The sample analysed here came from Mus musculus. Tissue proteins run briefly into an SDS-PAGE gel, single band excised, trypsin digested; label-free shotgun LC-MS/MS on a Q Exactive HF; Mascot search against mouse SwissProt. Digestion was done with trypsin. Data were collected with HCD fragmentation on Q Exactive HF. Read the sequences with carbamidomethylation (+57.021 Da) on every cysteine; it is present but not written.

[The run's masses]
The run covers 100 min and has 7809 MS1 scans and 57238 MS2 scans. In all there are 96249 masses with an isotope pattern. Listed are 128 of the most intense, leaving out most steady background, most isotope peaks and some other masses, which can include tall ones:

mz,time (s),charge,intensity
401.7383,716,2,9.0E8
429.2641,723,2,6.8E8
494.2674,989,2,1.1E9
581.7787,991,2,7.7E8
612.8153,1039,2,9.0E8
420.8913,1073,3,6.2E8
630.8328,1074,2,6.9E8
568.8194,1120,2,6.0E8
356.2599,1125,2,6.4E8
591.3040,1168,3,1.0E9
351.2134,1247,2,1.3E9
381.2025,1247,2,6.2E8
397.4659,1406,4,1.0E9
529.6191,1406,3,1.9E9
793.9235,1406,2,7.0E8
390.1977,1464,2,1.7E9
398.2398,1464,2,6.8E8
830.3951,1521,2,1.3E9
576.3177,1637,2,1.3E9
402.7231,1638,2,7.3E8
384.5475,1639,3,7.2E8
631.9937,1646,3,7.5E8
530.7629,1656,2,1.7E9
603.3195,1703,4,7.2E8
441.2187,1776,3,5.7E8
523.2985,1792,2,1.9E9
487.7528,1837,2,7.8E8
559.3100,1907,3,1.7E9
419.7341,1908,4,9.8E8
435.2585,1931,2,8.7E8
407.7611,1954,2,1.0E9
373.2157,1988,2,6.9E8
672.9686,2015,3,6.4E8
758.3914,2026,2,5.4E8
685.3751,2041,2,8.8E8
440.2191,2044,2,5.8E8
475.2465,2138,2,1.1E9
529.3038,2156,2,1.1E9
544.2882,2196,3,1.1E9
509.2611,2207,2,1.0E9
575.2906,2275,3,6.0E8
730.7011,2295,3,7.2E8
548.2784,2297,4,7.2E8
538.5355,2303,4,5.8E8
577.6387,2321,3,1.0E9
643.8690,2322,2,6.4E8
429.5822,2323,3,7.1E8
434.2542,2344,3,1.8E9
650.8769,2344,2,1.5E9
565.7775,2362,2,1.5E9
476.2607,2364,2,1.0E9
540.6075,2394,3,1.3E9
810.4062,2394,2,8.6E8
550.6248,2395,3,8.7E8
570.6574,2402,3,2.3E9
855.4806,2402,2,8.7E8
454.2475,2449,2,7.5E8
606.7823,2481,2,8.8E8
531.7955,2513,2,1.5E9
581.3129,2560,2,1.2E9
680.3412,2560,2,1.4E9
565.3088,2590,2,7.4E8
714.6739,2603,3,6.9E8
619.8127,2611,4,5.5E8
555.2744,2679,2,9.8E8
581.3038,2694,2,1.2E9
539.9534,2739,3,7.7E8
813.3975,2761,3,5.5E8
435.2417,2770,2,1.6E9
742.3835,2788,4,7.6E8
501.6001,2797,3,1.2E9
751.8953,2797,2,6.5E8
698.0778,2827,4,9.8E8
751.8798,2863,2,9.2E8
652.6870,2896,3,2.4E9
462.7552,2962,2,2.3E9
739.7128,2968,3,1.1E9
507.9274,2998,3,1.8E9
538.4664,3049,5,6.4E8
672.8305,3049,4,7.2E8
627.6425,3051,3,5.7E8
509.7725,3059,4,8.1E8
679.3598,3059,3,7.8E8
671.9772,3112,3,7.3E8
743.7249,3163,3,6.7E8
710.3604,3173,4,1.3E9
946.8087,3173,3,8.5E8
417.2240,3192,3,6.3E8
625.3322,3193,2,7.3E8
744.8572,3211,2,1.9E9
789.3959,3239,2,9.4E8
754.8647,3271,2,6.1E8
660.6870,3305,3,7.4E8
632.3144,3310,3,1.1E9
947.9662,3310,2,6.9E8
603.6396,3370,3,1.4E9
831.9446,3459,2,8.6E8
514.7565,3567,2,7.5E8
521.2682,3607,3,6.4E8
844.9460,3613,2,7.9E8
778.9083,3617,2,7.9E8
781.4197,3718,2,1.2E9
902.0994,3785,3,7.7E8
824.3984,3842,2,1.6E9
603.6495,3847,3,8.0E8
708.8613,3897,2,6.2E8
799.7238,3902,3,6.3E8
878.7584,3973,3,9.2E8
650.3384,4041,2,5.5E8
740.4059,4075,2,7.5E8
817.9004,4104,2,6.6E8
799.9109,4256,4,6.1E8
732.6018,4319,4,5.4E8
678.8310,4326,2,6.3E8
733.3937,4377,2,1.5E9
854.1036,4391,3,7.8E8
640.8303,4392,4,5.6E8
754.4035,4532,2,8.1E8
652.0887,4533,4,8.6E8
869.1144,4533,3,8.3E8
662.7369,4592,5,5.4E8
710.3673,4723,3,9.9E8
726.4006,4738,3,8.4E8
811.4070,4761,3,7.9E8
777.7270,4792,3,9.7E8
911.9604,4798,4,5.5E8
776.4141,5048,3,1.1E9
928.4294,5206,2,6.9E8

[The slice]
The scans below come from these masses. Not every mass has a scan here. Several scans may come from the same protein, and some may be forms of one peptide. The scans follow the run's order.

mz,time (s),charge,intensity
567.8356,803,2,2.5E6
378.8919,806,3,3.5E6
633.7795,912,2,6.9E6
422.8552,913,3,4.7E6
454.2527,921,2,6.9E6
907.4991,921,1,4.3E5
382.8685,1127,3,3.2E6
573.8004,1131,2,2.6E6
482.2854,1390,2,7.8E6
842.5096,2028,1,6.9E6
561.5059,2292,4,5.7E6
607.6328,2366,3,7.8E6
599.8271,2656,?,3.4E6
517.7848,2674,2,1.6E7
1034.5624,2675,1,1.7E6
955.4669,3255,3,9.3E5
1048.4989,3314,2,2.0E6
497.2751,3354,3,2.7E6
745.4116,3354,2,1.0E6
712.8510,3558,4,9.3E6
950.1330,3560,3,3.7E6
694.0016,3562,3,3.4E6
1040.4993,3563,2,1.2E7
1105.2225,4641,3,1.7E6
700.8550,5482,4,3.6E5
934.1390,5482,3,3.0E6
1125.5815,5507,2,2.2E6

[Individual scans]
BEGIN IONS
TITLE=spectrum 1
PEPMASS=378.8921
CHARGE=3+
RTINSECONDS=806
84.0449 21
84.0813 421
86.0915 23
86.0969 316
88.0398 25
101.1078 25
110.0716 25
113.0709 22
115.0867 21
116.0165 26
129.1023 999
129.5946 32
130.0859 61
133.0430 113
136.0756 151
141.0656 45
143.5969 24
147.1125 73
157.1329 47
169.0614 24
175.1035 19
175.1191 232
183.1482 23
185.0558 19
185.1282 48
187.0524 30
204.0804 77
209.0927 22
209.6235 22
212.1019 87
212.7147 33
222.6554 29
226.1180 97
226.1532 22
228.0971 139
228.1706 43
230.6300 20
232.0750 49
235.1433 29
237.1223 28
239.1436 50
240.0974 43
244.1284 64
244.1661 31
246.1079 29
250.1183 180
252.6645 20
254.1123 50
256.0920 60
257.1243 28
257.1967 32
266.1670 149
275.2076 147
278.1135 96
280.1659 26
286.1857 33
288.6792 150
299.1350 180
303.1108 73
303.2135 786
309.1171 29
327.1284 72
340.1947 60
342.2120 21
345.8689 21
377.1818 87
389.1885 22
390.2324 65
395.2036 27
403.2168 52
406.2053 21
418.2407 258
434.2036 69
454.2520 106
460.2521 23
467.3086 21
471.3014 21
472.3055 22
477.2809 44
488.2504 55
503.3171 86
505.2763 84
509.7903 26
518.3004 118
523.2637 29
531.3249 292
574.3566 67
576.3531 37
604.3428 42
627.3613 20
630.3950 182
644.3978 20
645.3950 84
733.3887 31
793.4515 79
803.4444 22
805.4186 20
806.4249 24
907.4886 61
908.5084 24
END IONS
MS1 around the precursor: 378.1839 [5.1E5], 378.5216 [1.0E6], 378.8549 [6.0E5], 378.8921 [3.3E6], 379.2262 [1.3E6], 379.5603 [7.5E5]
Proposed peptide: VKNYVIDKR
Certainty: near certain, 99%
Source protein: Titin (Ttn, A2ASS6)
Matched peaks:
ion	m/z
imm K-NH3	84.08
imm L/I	86.10
imm D	88.04
imm K	101.11
imm Y	136.08
y2-NH3²⁺	143.60
y1	175.12
y3²⁺	209.62
b2	228.17
y4²⁺	266.17
y2-NH3	286.19
y2	303.21
b3	342.21
y8³⁺	345.87
internal NYV	377.18
internal KNY	406.21
y3	418.24
y7²⁺	454.25
a4	477.28
b4-NH3	488.25
b4	505.28
y8-NH3²⁺	509.79
y8²⁺	518.30
y4	531.32
a5	576.35
b5	604.34
y5	630.40
y6	793.45
y7	907.49

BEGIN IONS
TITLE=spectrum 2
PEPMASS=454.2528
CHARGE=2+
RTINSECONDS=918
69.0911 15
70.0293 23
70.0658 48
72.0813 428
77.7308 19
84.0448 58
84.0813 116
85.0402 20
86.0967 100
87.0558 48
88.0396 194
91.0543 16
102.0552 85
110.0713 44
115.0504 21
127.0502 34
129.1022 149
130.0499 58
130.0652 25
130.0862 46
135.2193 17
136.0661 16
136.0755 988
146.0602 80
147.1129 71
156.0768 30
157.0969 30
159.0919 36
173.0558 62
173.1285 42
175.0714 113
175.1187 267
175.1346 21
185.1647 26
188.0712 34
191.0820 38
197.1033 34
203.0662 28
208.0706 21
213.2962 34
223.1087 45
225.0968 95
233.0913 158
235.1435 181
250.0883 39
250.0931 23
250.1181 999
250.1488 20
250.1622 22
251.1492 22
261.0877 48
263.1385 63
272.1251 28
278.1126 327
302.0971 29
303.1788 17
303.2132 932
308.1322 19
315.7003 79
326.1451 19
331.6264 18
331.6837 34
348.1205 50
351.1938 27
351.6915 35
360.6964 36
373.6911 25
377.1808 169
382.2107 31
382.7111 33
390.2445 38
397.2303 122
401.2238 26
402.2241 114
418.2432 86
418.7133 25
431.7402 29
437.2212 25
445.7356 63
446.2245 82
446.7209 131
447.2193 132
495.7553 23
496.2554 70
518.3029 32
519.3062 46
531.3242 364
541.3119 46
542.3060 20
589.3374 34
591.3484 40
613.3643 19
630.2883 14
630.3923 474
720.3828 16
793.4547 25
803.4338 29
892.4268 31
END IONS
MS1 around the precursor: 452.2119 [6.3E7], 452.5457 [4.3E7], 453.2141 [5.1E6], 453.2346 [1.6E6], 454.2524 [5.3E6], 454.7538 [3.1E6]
Compared with scan 1, the neutral mass is about 227.16 Da lighter. The peaks in common include scan 1's y1, y2, y3, y4, y5 and y6. Moved by the same mass: that scan's b4 to 278.11 (b2 here), b5 to 377.18 (b3 here).
Proposed peptide: NYVIDKR
Certainty: near certain, 99%
Source protein: Titin (Ttn, A2ASS6)
Matched peaks:
ion	m/z
imm V	72.08
imm K-NH3	84.08
imm L/I	86.10
a1	87.06
imm D	88.04
imm Y	136.08
y1	175.12
internal YV-CO	235.14
a2	250.12
b2-NH3	261.09
internal YV	263.14
b2	278.11
y2	303.21
y5²⁺	315.70
b3	377.18
y6²⁺	397.23
y3	418.24
precursor-NH3²⁺	445.74
y4	531.32
y5-NH3	613.36
y5	630.39
y6	793.45

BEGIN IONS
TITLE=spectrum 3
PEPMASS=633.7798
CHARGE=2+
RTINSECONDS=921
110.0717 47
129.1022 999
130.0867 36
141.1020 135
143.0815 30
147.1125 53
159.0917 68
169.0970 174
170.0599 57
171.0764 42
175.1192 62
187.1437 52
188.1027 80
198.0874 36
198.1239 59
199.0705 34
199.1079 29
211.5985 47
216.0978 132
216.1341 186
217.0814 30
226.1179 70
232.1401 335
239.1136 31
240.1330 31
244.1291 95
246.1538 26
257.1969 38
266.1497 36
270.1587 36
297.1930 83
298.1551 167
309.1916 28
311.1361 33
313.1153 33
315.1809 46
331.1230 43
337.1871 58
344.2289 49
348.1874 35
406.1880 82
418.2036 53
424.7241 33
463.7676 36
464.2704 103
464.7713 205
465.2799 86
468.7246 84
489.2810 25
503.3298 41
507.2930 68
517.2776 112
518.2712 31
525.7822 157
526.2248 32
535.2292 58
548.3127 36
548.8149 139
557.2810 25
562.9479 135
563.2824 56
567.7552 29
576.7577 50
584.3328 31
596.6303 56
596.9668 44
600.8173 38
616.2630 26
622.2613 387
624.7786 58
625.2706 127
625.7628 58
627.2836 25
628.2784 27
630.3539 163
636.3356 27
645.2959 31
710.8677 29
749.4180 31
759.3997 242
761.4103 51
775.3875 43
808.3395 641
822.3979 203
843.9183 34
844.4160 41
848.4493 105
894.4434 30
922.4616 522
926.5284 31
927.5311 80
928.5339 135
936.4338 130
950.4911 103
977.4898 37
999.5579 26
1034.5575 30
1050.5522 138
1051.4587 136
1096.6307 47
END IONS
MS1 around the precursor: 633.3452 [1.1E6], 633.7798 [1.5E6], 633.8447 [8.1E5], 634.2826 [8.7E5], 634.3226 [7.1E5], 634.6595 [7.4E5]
Proposed peptide: NTDKWSECAR
Certainty: near certain, 99%
Source protein: Titin (Ttn, A2ASS6)
Matched peaks:
ion	m/z
imm W	159.09
y1	175.12
a2	188.10
b2-H2O	198.09
b2-NH3	199.07
b2	216.10
y2	246.15
b3-H2O	313.12
b3	331.12
y3	406.19
y7²⁺	468.72
y4	535.23
y9-H2O²⁺	567.76
y9²⁺	576.76
y5	622.26
precursor-H2O²⁺	624.78
precursor-NH3²⁺	625.27
b5-H2O	627.28
b5-NH3	628.28
b5	645.30
y6	808.34
y7	936.43
y8	1051.46
Apparently also in the isolation window: SKKYEIVADGR, 2+, precursor 633.34. Ions: b2 216.13, y2 232.14, b3 344.23, y4 418.20, b4 507.29, y6 630.35, b5 636.34, b6 749.42, y7 759.40, y8 922.46, y9 1050.55

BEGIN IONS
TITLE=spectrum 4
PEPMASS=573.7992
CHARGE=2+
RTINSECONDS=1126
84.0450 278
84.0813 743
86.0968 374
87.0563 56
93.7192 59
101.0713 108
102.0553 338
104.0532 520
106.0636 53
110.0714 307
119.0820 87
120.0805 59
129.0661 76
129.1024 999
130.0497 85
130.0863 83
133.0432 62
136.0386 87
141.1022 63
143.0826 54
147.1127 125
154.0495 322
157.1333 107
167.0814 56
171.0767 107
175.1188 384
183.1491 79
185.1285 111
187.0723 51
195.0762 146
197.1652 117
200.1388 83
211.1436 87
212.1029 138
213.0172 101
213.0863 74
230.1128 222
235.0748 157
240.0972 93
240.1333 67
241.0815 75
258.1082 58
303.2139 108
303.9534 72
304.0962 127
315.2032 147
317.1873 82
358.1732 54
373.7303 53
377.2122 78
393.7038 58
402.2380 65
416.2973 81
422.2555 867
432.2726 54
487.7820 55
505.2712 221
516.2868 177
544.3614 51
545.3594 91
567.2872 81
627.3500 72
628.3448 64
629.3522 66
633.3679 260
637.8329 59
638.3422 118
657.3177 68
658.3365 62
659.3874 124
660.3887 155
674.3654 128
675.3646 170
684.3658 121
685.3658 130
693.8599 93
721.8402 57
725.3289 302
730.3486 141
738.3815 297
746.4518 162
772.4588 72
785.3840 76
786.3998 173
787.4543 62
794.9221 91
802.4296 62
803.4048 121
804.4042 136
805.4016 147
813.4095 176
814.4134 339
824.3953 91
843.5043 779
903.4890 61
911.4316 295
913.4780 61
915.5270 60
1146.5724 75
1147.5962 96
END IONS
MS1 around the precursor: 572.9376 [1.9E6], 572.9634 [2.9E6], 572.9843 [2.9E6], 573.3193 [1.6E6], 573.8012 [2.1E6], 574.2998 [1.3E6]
Proposed peptide: DGMPLKQTTR
Certainty: near certain, 99%
Source protein: Titin (Ttn, A2ASS6)
Matched peaks:
ion	m/z
imm Q-NH3	84.05
imm K-NH3	84.08
imm L/I	86.10
imm Q	101.07
imm M	104.05
y1	175.12
b3	304.10
y5²⁺	317.19
y6²⁺	373.73
y3	377.21
y7²⁺	422.26
y4	505.27
y9²⁺	516.29
y5	633.37
y6	746.45
y7	843.50
Apparently also in the isolation window: VRELEGEVENEQKR, 3+, precursor 572.30. Ions: y2 303.21, b5 627.35, b6 684.37, y6 803.40, b7 813.41

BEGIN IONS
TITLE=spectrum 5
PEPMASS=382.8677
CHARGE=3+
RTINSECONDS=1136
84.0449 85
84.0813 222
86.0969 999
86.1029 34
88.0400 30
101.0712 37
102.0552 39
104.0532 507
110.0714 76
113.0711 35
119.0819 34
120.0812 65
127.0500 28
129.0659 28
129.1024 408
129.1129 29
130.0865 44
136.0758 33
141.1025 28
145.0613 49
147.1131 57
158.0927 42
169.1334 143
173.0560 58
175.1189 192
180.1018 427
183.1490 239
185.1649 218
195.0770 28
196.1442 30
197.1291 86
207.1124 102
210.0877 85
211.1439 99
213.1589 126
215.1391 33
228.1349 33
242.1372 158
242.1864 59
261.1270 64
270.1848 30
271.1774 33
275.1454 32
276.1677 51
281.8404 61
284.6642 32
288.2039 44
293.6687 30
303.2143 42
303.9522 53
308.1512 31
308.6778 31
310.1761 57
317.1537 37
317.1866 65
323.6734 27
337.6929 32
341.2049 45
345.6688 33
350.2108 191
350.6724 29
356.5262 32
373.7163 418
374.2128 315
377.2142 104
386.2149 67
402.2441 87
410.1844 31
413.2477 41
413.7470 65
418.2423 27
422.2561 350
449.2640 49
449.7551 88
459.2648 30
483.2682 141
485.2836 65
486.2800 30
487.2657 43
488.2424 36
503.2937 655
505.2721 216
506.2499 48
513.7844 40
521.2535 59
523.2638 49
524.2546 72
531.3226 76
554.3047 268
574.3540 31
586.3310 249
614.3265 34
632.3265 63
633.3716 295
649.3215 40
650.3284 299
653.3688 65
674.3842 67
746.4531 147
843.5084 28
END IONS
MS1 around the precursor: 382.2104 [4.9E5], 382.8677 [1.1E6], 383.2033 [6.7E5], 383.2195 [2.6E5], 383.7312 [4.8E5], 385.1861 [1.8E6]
The same neutral mass as scan 4, at another charge and at about the same time. Recurring here: that scan's y1, y3, y4, y5, y5²⁺, y6, y7 and y7²⁺.
Proposed peptide: DGMPLKQTTR
Certainty: near certain, 99%
Source protein: Titin (Ttn, A2ASS6)
Matched peaks:
ion	m/z
imm Q-NH3	84.04
imm K-NH3	84.08
imm L/I	86.10
a1	88.04
imm Q	101.07
imm M	104.05
imm R	129.11
a2	145.06
y1-NH3	158.09
b2	173.06
y1	175.12
y2	276.17
y7³⁺	281.84
y5-NH3²⁺	308.68
y5²⁺	317.19
y3	377.21
y7-H2O²⁺	413.25
y7-NH3²⁺	413.75
y7²⁺	422.26
y4-H2O	487.27
y4-NH3	488.24
y4	505.27
y5	633.37
y6	746.45
y7	843.51
Apparently also in the isolation window: IVAPPGGR, 2+, precursor 383.73. Ions: b2 213.16, y4 386.21, y5 483.27, y6 554.30, y7 653.37

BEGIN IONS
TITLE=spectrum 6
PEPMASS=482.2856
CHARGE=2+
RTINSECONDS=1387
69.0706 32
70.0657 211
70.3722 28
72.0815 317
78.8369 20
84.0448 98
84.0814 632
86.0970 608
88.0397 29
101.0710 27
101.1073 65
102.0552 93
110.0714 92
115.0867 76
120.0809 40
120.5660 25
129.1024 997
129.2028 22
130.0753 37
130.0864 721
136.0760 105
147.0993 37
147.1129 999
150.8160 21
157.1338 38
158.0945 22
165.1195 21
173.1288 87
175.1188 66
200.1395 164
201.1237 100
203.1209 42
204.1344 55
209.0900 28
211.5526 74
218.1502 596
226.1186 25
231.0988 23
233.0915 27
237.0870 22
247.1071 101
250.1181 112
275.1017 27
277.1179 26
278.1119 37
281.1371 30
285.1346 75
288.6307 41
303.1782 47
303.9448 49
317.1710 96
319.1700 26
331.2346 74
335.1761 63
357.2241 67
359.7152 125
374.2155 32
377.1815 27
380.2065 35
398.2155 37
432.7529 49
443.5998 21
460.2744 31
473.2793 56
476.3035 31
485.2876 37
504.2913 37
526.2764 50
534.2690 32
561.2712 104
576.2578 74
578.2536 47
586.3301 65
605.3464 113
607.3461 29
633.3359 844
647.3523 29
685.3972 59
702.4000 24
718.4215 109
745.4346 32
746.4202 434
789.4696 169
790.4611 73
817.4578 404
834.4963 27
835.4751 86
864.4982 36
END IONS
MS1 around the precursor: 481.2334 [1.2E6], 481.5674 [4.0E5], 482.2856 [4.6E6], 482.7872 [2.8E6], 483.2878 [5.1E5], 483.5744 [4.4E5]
Proposed peptide: VTRFEIAK
Certainty: near certain, 99%
Source protein: Titin (Ttn, A2ASS6)
Matched peaks:
ion	m/z
imm V	72.08
imm E-H2O	84.04
imm K-NH3	84.08
imm L/I	86.10
imm K	101.11
imm E	102.06
imm F	120.08
y1-H2O	129.10
y1-NH3	130.09
y1	147.11
a2	173.13
y2-H2O	200.14
b2	201.12
y2	218.15
internal FE	277.12
b5²⁺	317.17
y3	331.23
b3	357.22
y7²⁺	432.75
y4	460.27
precursor-H2O²⁺	473.28
b4	504.29
internal TRFE	534.27
y5	607.35
b5	633.34
a6	718.42
y6-H2O	745.43
b6	746.42
b7	817.46
y7	864.50

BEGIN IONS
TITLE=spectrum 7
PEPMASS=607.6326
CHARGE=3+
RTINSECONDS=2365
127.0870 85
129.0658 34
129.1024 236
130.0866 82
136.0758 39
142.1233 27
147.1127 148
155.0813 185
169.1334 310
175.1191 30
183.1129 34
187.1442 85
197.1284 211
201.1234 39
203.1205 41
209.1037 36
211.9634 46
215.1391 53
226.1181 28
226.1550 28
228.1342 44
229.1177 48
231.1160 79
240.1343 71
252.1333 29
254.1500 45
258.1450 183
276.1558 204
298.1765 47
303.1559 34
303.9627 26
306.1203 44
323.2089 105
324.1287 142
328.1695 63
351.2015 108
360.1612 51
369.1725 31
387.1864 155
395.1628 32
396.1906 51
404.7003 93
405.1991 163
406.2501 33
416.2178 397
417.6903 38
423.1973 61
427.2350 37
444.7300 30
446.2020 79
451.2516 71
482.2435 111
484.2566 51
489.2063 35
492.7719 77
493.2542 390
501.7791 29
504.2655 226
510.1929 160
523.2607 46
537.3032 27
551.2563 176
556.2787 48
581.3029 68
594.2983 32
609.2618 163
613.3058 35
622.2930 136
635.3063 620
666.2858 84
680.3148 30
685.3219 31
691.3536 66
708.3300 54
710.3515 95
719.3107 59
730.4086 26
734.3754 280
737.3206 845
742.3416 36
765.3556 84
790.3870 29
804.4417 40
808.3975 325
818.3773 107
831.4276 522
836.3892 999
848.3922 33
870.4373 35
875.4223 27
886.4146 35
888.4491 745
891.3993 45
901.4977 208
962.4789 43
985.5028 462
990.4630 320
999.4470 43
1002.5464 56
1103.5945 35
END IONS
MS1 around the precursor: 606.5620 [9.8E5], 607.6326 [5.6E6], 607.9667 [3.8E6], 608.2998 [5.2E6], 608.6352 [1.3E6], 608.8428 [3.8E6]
Proposed peptide: AGVGEHADVPGPVMVEEK
Certainty: near certain, 99%
Source protein: Titin (Ttn, A2ASS6)
Matched peaks:
ion	m/z
internal PG-CO	127.09
b2	129.07
y1-H2O	129.10
y1-NH3	130.09
y1	147.11
internal PG	155.08
internal VP-CO	169.13
internal VP	197.13
internal VE-CO	201.12
internal VM-CO	203.12
internal HA	209.10
b3	228.13
internal VE	229.12
internal VM	231.12
internal PGP	252.13
internal VPG	254.15
y2-H2O	258.15
y2	276.16
internal GEH-H2O	306.12
internal GEH	324.13
internal PVM	328.17
internal VPGP	351.20
b8-H2O²⁺	360.16
y3-H2O	387.19
b5-H2O	396.19
y3	405.20
y7²⁺	416.22
internal VGEH	423.20
internal PVMV	427.24
y8²⁺	444.73
internal PGPVM	482.24
y9²⁺	493.25
y4	504.27
a6	523.26
b6	551.26
internal PVMVE	556.28
a7	594.30
b7	622.29
y5	635.31
internal PVMVEE	685.32
b8-H2O	719.31
y6	734.38
b8	737.32
a9	808.40
b9-H2O	818.38
y7	831.43
b9	836.39
y8-H2O	870.44
y17²⁺	875.42
y8	888.45
y9	985.50
b11	990.46

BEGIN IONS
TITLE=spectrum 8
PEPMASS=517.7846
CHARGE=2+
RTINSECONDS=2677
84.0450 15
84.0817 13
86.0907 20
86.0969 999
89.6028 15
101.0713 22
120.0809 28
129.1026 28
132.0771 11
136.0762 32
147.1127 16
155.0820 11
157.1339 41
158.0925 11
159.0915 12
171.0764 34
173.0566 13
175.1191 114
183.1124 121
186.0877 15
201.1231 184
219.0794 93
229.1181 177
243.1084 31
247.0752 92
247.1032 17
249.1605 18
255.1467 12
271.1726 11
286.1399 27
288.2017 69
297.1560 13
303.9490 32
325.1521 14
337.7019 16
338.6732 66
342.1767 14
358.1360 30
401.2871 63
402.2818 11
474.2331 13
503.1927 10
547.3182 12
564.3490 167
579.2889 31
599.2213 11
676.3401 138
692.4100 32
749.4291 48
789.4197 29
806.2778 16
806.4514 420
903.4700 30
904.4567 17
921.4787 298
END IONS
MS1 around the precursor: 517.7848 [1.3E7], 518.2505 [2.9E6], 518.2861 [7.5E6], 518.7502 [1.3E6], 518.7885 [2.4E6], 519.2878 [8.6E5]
Proposed peptide: IDGGQYILR
Certainty: near certain, 99%
Source protein: Titin (Ttn, A2ASS6)
Matched peaks:
ion	m/z
imm Q-NH3	84.05
imm L/I	86.10
imm Q	101.07
imm Y	136.08
y1-NH3	158.09
internal DG	173.06
y1	175.12
internal GQ	186.09
a2	201.12
b2	229.12
internal GGQ	243.11
b3	286.14
y2	288.20
b4-H2O	325.15
internal DGGQ	358.14
y3	401.29
y4-NH3	547.32
y4	564.35
y5	692.41
y6	749.43
y7-NH3	789.42
y7	806.45
y8-H2O	903.47
y8-NH3	904.46
y8	921.48

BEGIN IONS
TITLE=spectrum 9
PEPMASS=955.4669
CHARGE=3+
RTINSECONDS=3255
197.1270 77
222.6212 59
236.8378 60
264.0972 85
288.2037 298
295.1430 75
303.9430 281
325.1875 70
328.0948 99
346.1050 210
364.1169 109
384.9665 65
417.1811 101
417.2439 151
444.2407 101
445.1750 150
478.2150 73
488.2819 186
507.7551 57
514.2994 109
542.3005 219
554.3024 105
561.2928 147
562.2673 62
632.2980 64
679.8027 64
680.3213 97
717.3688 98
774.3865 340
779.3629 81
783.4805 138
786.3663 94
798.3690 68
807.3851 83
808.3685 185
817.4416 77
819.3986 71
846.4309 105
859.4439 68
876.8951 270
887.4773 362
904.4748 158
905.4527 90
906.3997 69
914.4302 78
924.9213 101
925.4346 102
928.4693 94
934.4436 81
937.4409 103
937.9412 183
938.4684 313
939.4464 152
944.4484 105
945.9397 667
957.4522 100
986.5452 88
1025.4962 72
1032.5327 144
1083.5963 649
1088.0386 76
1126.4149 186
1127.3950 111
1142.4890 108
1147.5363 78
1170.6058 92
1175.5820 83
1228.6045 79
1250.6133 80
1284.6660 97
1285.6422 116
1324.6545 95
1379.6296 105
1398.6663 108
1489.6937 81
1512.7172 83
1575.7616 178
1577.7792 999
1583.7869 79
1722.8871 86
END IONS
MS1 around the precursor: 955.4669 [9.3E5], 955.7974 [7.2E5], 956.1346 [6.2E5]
Proposed peptide: ESM(ox)VVQWHEPINNGGSPVIGYHLER
Certainty: near certain, 99%
Source protein: Titin (Ttn, A2ASS6)
Matched peaks:
ion	m/z
internal PIN	325.19
b3-H2O	346.11
b3	364.12
y3	417.24
y7²⁺	444.24
b4-H2O	445.18
y9²⁺	542.30
y4	554.30
y5	717.37
y6	774.39
y7	887.48
y8	986.55
y9	1083.60
y19²⁺	1088.04
b9	1142.49
b21-NH3²⁺	1147.54
y12	1284.67
y23²⁺	1324.65
y16	1722.89

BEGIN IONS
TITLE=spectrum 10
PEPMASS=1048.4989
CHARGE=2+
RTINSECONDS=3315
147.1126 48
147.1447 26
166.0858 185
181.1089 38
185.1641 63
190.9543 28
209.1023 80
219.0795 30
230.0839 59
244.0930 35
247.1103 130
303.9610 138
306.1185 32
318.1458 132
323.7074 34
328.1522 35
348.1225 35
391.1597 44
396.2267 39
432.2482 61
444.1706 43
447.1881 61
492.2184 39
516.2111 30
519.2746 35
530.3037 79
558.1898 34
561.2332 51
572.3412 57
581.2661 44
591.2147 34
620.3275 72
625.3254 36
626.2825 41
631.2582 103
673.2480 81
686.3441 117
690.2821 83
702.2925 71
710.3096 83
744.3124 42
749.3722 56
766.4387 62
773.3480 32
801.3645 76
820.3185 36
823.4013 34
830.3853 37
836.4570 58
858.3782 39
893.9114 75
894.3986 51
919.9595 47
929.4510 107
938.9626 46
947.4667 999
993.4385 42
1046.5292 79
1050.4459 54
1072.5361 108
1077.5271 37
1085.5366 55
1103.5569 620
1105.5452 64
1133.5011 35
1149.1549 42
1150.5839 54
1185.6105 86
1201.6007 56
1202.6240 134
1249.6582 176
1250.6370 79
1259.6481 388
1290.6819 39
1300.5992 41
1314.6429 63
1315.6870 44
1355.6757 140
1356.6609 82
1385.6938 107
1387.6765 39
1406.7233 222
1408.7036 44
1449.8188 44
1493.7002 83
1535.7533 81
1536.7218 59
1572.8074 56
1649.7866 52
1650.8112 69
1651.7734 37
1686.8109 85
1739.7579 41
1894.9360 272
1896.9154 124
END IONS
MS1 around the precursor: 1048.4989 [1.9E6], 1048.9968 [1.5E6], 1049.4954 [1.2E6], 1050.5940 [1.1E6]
Proposed peptide: VM(ox)AENEFGVGVPTETSDAVK
Certainty: near certain, 99%
Source protein: Titin (Ttn, A2ASS6)
Matched peaks:
ion	m/z
y1	147.11
internal M(ox)A	219.08
internal EN	244.09
b2	247.11
b3	318.15
internal PTE	328.15
internal M(ox)AE	348.12
internal NEF	391.16
y4	432.25
internal AENE	444.17
b4	447.19
y5	519.27
b5	561.23
y6	620.33
internal PTETSD	631.26
b6-NH3	673.25
b6	690.28
y7	749.37
b7-CH4SO	773.35
b7-NH3	820.32
y9-H2O	929.45
y9	947.47
b9	993.44
y10	1046.53
b10	1050.45
y11-H2O	1085.54
y11	1103.56
y12-NH3	1185.61
y12	1202.62
y13	1259.65
y14	1406.72
y15	1535.75
y16	1649.79

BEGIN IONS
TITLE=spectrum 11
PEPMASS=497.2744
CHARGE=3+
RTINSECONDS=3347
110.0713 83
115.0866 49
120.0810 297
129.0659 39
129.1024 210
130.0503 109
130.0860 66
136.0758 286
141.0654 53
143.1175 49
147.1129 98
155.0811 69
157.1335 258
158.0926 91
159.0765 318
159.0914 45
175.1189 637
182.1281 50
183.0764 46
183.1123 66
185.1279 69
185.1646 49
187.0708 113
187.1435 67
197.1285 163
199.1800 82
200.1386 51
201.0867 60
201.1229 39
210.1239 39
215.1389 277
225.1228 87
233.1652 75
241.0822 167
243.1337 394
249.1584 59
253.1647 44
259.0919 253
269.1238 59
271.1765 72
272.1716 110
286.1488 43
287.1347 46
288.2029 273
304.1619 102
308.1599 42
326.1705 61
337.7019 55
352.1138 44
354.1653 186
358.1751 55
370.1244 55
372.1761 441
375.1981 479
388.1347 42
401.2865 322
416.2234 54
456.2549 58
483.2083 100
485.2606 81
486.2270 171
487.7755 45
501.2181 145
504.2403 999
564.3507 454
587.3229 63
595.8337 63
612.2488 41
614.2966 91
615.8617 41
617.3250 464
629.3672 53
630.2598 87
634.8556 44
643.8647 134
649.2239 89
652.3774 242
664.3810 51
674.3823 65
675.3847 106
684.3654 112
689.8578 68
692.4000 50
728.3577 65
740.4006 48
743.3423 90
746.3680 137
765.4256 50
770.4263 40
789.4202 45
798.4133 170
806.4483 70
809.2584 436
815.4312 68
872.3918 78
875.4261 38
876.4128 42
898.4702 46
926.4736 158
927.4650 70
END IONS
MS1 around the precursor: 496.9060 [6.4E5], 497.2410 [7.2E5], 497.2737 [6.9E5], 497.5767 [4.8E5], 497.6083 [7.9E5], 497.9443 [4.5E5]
Relative to scan 8, this peptide measures about 455.25 Da heavier. Shared peaks include that scan's y1, y2, y3, y4, y5 and y7. Moved by the same mass: scan 8's b2 to 684.37 (b6 here).
Proposed peptide: DAIRIDGGQYILR
Certainty: near certain, 99%
Source protein: Titin (Ttn, A2ASS6)
Matched peaks:
ion	m/z
imm Y	136.08
y1-NH3	158.09
a2	159.08
y1	175.12
b2	187.07
y2-NH3	271.18
y2	288.20
y3	401.29
b4	456.25
y4	564.35
y10-NH3²⁺	587.32
y10²⁺	595.83
y11-NH3²⁺	643.86
y11²⁺	652.38
y5-NH3	675.38
b6	684.37
y5	692.40
y7-NH3	789.42
b8	798.41
y7	806.45
a9	898.47
b9	926.47
Apparently also in the isolation window: IEELEEEIEAER, 3+, precursor 496.91. Ions: b2 243.13, y2 304.16, b3 372.18, y3 375.20, b4 485.26, y4 504.24, y5 617.33, b6 743.34, y6 746.37, b7 872.39

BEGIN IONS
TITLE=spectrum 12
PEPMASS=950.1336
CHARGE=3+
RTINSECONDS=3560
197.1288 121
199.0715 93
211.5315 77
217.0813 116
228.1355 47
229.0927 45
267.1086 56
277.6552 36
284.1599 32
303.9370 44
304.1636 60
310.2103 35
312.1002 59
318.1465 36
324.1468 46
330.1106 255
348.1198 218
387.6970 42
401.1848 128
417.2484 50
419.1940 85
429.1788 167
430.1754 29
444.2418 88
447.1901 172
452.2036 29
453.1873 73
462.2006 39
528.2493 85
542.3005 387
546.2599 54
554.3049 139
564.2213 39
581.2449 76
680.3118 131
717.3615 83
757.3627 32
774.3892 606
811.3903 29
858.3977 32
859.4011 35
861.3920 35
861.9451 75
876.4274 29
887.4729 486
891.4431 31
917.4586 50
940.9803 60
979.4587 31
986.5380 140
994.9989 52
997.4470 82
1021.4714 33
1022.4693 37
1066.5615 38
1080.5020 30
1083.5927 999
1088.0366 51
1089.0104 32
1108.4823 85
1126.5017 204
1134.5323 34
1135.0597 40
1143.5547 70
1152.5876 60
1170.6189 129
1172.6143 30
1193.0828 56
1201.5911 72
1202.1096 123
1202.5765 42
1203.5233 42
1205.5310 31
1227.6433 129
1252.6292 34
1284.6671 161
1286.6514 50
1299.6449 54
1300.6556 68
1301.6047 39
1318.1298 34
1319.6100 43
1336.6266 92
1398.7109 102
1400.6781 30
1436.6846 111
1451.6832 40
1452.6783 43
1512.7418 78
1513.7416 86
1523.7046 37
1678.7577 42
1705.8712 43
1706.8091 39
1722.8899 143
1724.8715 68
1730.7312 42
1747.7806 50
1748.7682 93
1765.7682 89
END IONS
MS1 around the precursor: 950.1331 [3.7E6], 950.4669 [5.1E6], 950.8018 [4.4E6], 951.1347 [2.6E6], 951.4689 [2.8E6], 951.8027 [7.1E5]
Compared with scan 9, this peptide measures about 16.00 Da lighter. The peaks in common include scan 9's y7, y7²⁺, y8, y9, y9²⁺, y12, y16 and y19²⁺. Shifted by that mass: that scan's b3 to 348.12, b9 to 1126.50.
Proposed peptide: ESMVVQWHEPINNGGSPVIGYHLER
Certainty: near certain, 99%
Source protein: Titin (Ttn, A2ASS6)
Matched peaks:
ion	m/z
internal PV	197.13
b2-H2O	199.07
b2	217.08
internal VQ	228.14
internal NN	229.09
internal HE	267.11
y4²⁺	277.66
internal SPV	284.16
y2	304.16
internal PVI	310.21
internal SMV	318.15
internal WH	324.15
b3-H2O	330.11
b3	348.12
y6²⁺	387.70
y3	417.25
a4	419.19
b4-H2O	429.18
y7²⁺	444.24
b4	447.19
internal QWH	452.20
internal WHE	453.19
b5-H2O	528.25
y9²⁺	542.30
b5	546.26
y4	554.30
internal QWHE	581.24
y5	717.36
y6-NH3	757.36
y6	774.39
y16²⁺	861.95
y7	887.47
y17-H2O²⁺	917.46
b8-H2O	979.46
y8	986.54
y18²⁺	995.00
b8	997.45
y9-NH3	1066.56
y9	1083.59
y19²⁺	1088.04
b9-H2O	1108.48
b9	1126.50
y20-NH3²⁺	1143.55
y10	1170.62
y21-NH3²⁺	1193.08
y21²⁺	1201.59
b10-H2O	1205.53
y11	1227.64
y12	1284.67
b11-NH3	1319.61
b11	1336.63
y13	1398.71
y14	1512.74
y14 M+1	1513.74
b15	1678.76
y16-NH3	1705.87
y16	1722.89
b16-H2O	1747.78
b16-NH3	1748.77
b16	1765.77

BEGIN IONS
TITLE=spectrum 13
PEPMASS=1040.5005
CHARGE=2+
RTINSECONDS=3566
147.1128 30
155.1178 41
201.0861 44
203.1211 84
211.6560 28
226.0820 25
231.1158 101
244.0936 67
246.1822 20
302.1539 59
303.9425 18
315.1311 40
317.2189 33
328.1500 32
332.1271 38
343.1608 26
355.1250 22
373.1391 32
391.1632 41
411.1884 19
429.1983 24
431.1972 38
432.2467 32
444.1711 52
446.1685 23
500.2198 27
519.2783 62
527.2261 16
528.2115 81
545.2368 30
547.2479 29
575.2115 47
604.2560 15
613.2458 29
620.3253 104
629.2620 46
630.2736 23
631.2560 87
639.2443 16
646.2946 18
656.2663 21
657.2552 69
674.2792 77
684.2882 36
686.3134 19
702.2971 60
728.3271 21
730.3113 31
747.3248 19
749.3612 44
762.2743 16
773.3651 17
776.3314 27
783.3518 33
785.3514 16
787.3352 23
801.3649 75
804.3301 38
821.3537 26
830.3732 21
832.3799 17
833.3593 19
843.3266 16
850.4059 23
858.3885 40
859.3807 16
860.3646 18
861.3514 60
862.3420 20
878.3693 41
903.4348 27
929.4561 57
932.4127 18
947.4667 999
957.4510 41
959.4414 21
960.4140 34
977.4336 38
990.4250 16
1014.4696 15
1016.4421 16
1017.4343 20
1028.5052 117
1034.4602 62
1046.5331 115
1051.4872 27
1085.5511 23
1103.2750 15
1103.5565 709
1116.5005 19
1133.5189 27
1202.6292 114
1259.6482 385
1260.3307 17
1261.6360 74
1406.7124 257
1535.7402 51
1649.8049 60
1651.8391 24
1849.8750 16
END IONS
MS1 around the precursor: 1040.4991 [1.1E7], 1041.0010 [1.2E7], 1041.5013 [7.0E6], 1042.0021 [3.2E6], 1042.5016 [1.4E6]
Compared with scan 10, the neutral mass is about 16.00 Da lighter. Recurring here: scan 10's y9, y10, y11, y12, y13, y14, y15 and y16. Moved by the same mass: that scan's b2 to 231.12, b3 to 302.15, b4 to 431.20, b5 to 545.24, b6 to 674.28.
Proposed peptide: VMAENEFGVGVPTETSDAVK
Certainty: near certain, 99%
Source protein: Titin (Ttn, A2ASS6)
Matched peaks:
ion	m/z
y1	147.11
internal AE	201.09
a2	203.12
internal EN-H2O	226.08
b2	231.12
internal EN	244.09
y2	246.18
b3	302.15
internal AEN	315.13
y3	317.22
internal PTE	328.15
internal MAE	332.13
internal NEF	391.16
internal PTET	429.20
b4	431.20
y4	432.25
internal AENE	444.17
internal MAEN	446.17
y5	519.28
b5-H2O	527.23
b5-NH3	528.21
b5	545.24
y6	620.33
internal PTETSD	631.26
b6-H2O	656.27
b6-NH3	657.26
b6	674.28
y7	749.36
b7-NH3	804.33
b7	821.35
y8	850.41
b8-H2O	860.36
b8-NH3	861.35
b8	878.37
y9-H2O	929.46
y9	947.47
b9-H2O	959.44
b9-NH3	960.41
b9	977.43
b10-H2O	1016.44
b10-NH3	1017.43
b10	1034.46
y10	1046.53
y11-H2O	1085.55
y11	1103.56
b11-NH3	1116.50
b11	1133.52
y12	1202.63
y13	1259.65
y14	1406.71
y15	1535.74
y16	1649.80
y18	1849.88

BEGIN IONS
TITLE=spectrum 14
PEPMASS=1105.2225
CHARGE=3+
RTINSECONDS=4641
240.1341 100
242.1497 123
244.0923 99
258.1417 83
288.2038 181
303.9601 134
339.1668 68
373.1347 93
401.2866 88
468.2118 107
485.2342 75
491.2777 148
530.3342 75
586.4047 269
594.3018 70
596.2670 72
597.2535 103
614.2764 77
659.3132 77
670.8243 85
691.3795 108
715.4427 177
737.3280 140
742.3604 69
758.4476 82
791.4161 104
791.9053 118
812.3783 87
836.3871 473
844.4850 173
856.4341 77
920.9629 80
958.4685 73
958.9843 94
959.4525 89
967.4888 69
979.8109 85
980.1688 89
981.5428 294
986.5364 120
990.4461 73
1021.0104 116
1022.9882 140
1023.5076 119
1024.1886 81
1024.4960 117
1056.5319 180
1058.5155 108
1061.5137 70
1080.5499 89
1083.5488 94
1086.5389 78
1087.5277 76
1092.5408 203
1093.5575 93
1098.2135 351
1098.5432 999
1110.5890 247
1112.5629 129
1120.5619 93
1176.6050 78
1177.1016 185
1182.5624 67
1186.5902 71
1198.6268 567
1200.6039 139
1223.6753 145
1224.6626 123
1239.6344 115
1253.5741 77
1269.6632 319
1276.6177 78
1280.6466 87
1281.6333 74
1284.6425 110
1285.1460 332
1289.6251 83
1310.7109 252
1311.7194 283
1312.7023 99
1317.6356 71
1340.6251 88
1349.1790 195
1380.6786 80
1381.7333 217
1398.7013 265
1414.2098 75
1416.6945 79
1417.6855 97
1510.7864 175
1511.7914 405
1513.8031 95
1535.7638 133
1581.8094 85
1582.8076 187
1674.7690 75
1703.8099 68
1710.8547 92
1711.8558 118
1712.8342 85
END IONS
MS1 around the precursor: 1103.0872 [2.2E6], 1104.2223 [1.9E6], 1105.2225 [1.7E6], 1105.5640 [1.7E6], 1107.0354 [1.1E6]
Compared with scan 7, the neutral mass is about 1492.77 Da heavier. The peaks in common include scan 7's b8, b9 and b11. Moved by the same mass, divided by the ion's charge: that scan's y9²⁺ to 1239.63 (y22²⁺ here).
Proposed peptide: AGVGEHADVPGPVMVEEKLEAPDIDLDLELR
Certainty: near certain, 98%
Source protein: Titin (Ttn, A2ASS6)
Matched peaks:
ion	m/z
y2	288.20
y4	530.33
b14²⁺	659.31
b8	737.33
y6	758.45
b9	836.39
y7-NH3	856.43
b19²⁺	958.47
y8	986.54
b11	990.45
b20²⁺	1022.99
b21²⁺	1058.52
y9-H2O	1083.55
b12	1087.53
b22-NH3²⁺	1098.54
b13	1186.59
y10	1198.63
y22²⁺	1239.63
y11	1269.66
y23-NH3²⁺	1280.65
a14	1289.63
b14	1317.64
y12-H2O	1380.68
y12	1398.70
b15	1416.69
b15 M+1	1417.69
y13	1511.79
b17	1674.77
Apparently also in the isolation window: QIDQEKSELQASLEEAEASLEHEEGKILR, 3+, precursor 1103.88. Ions: b2 242.15, y3 401.29, b4 485.23, y5 586.40, b5 614.28, y6 715.44, y7 844.49, y8 981.54, y9 1110.59, y10 1223.68, y12 1381.73, y13 1510.79, y14 1581.81, y15 1710.85

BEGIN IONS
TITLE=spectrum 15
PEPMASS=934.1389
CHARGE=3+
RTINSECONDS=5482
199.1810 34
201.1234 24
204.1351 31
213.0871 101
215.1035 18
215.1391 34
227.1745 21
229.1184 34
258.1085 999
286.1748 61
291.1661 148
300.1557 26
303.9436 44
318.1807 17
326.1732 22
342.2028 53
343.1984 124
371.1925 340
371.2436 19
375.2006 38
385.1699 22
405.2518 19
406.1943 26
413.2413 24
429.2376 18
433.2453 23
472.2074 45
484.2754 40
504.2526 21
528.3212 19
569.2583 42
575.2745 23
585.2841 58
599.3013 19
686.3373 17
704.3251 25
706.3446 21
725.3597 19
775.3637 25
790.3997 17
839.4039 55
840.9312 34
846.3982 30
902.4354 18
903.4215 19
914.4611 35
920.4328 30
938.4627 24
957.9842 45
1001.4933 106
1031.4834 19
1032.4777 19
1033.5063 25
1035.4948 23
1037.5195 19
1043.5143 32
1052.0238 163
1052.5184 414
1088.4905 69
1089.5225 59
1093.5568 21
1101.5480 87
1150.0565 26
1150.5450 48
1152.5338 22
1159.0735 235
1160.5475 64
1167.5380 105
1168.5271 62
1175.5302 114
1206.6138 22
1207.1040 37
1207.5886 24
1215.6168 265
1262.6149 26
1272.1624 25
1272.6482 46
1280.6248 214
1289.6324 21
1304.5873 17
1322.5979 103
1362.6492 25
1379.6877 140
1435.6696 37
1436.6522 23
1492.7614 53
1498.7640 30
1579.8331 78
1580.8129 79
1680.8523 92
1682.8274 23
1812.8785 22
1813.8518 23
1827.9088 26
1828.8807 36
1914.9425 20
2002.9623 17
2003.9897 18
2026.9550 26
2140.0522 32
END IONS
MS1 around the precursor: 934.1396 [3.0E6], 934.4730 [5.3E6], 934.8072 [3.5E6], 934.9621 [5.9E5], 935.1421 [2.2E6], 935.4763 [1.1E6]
Proposed peptide: DAAIIDVTSSFTSLVLDNVNRYDSGK
Certainty: near certain, 99%
Source protein: Titin (Ttn, A2ASS6)
Matched peaks:
ion	m/z
internal II-CO	199.18
internal VT	201.12
y2	204.14
internal DV	215.10
internal II	227.17
internal ID	229.12
b3	258.11
y3	291.17
internal IID	342.20
a4	343.20
b4	371.19
y4	406.19
internal AIID	413.24
internal IDVT	429.24
b5	484.28
y5	569.26
y10-H2O²⁺	575.27
b6	599.30
y6	725.36
y14²⁺	790.40
y7	839.40
y15²⁺	840.93
y16²⁺	914.46
y8	938.46
y17²⁺	957.98
y18²⁺	1001.49
y9-NH3	1035.49
y19-NH3²⁺	1043.51
y19²⁺	1052.02
y9	1052.52
y20²⁺	1101.55
y21-H2O²⁺	1150.06
y21-NH3²⁺	1150.55
y21²⁺	1159.07
y10	1167.54
y22-H2O²⁺	1206.61
y22-NH3²⁺	1207.10
y22²⁺	1215.62
y11-H2O	1262.61
y23²⁺	1272.16
y11	1280.62
y12-NH3	1362.65
y12	1379.69
y13	1492.76
y14	1579.83
y15	1680.85
y16	1827.91
y17	1914.94

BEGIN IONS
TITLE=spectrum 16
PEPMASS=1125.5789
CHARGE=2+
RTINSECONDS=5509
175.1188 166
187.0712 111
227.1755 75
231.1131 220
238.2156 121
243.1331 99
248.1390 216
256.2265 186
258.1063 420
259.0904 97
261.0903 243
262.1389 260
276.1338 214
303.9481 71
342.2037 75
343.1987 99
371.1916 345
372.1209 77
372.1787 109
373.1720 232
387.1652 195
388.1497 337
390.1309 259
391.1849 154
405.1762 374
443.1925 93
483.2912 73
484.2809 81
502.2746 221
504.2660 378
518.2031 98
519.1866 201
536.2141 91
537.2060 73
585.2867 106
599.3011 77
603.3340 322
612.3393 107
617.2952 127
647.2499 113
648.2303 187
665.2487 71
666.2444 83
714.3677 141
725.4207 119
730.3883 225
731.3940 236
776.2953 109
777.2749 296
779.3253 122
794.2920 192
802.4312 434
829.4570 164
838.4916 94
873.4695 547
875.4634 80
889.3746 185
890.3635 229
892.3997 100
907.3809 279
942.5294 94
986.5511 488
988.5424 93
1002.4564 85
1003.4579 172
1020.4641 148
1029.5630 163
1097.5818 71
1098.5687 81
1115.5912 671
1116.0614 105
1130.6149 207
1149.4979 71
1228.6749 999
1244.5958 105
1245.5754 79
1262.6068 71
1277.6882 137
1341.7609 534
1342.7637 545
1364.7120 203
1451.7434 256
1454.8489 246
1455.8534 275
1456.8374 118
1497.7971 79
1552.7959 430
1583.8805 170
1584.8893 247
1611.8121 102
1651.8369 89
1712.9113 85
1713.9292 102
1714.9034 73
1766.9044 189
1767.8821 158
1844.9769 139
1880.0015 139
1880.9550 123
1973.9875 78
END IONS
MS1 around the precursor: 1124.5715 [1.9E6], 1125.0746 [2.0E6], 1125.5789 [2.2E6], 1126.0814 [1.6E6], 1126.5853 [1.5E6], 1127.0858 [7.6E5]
Relative to scan 15, this peptide measures about 550.25 Da lighter. Recurring here: scan 15's b3, b4, b5 and b6. Shifted by that mass: scan 15's y9 to 502.27 (y4 here), y10 to 617.30 (y5 here), y11 to 730.39 (y6 here), y13 to 942.53 (y8 here), y14 to 1029.56 (y9 here).
Proposed peptide: DAAIIDVTSSFTSLVLDNVNR
Certainty: near certain, 99%
Source protein: Titin (Ttn, A2ASS6)
Matched peaks:
ion	m/z
y1	175.12
b2	187.07
b3	258.11
internal IID	342.20
a4	343.20
b4	371.19
b5	484.28
y4	502.27
b6	599.30
y5	617.30
y6	730.39
y7	829.46
y8	942.53
y9	1029.56
y10	1130.61
y11	1277.69
y12	1364.71
y13	1451.74
y14	1552.80
y15	1651.84
y16	1766.90
y17	1880.00

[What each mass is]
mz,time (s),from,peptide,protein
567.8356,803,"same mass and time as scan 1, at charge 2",VKNYVIDKR,Ttn
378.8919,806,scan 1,VKNYVIDKR,Ttn
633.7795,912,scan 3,NTDKWSECAR,Ttn
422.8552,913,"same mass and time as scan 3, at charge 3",NTDKWSECAR,Ttn
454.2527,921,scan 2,NYVIDKR,Ttn
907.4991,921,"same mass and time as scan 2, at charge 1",NYVIDKR,Ttn
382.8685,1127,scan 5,DGMPLKQTTR,Ttn
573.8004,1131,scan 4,DGMPLKQTTR,Ttn
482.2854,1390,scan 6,VTRFEIAK,Ttn
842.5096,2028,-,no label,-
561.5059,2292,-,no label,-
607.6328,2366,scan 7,AGVGEHADVPGPVMVEEK,Ttn
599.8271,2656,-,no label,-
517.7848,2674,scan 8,IDGGQYILR,Ttn
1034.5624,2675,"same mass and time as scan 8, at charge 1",IDGGQYILR,Ttn
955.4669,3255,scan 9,ESM(ox)VVQWHEPINNGGSPVIGYHLER,Ttn
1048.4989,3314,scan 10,VM(ox)AENEFGVGVPTETSDAVK,Ttn
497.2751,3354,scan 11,DAIRIDGGQYILR,Ttn
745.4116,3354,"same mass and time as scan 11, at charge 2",DAIRIDGGQYILR,Ttn
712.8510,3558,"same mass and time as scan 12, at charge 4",ESMVVQWHEPINNGGSPVIGYHLER,Ttn
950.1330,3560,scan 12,ESMVVQWHEPINNGGSPVIGYHLER,Ttn
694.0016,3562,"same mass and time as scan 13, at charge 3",VMAENEFGVGVPTETSDAVK,Ttn
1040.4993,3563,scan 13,VMAENEFGVGVPTETSDAVK,Ttn
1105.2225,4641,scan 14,AGVGEHADVPGPVMVEEKLEAPDIDLDLELR,Ttn
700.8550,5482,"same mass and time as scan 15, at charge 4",DAAIIDVTSSFTSLVLDNVNRYDSGK,Ttn
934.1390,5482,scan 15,DAAIIDVTSSFTSLVLDNVNRYDSGK,Ttn
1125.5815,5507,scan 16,DAAIIDVTSSFTSLVLDNVNR,Ttn

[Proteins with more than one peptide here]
- Scans 1, 2, 3, 4, 5, 6, 7, 8, 9, 10, 11, 12, 13, 14, 15 and 16: 13 peptides of Titin (Ttn, A2ASS6). These scans cover residues 24708-24738, 24774-24799, 24962-24971, 25055-25064, 25226-25250, 25476-25488, 25766-25773, 25936-25944 and 25978-25997 of its 35213 residues.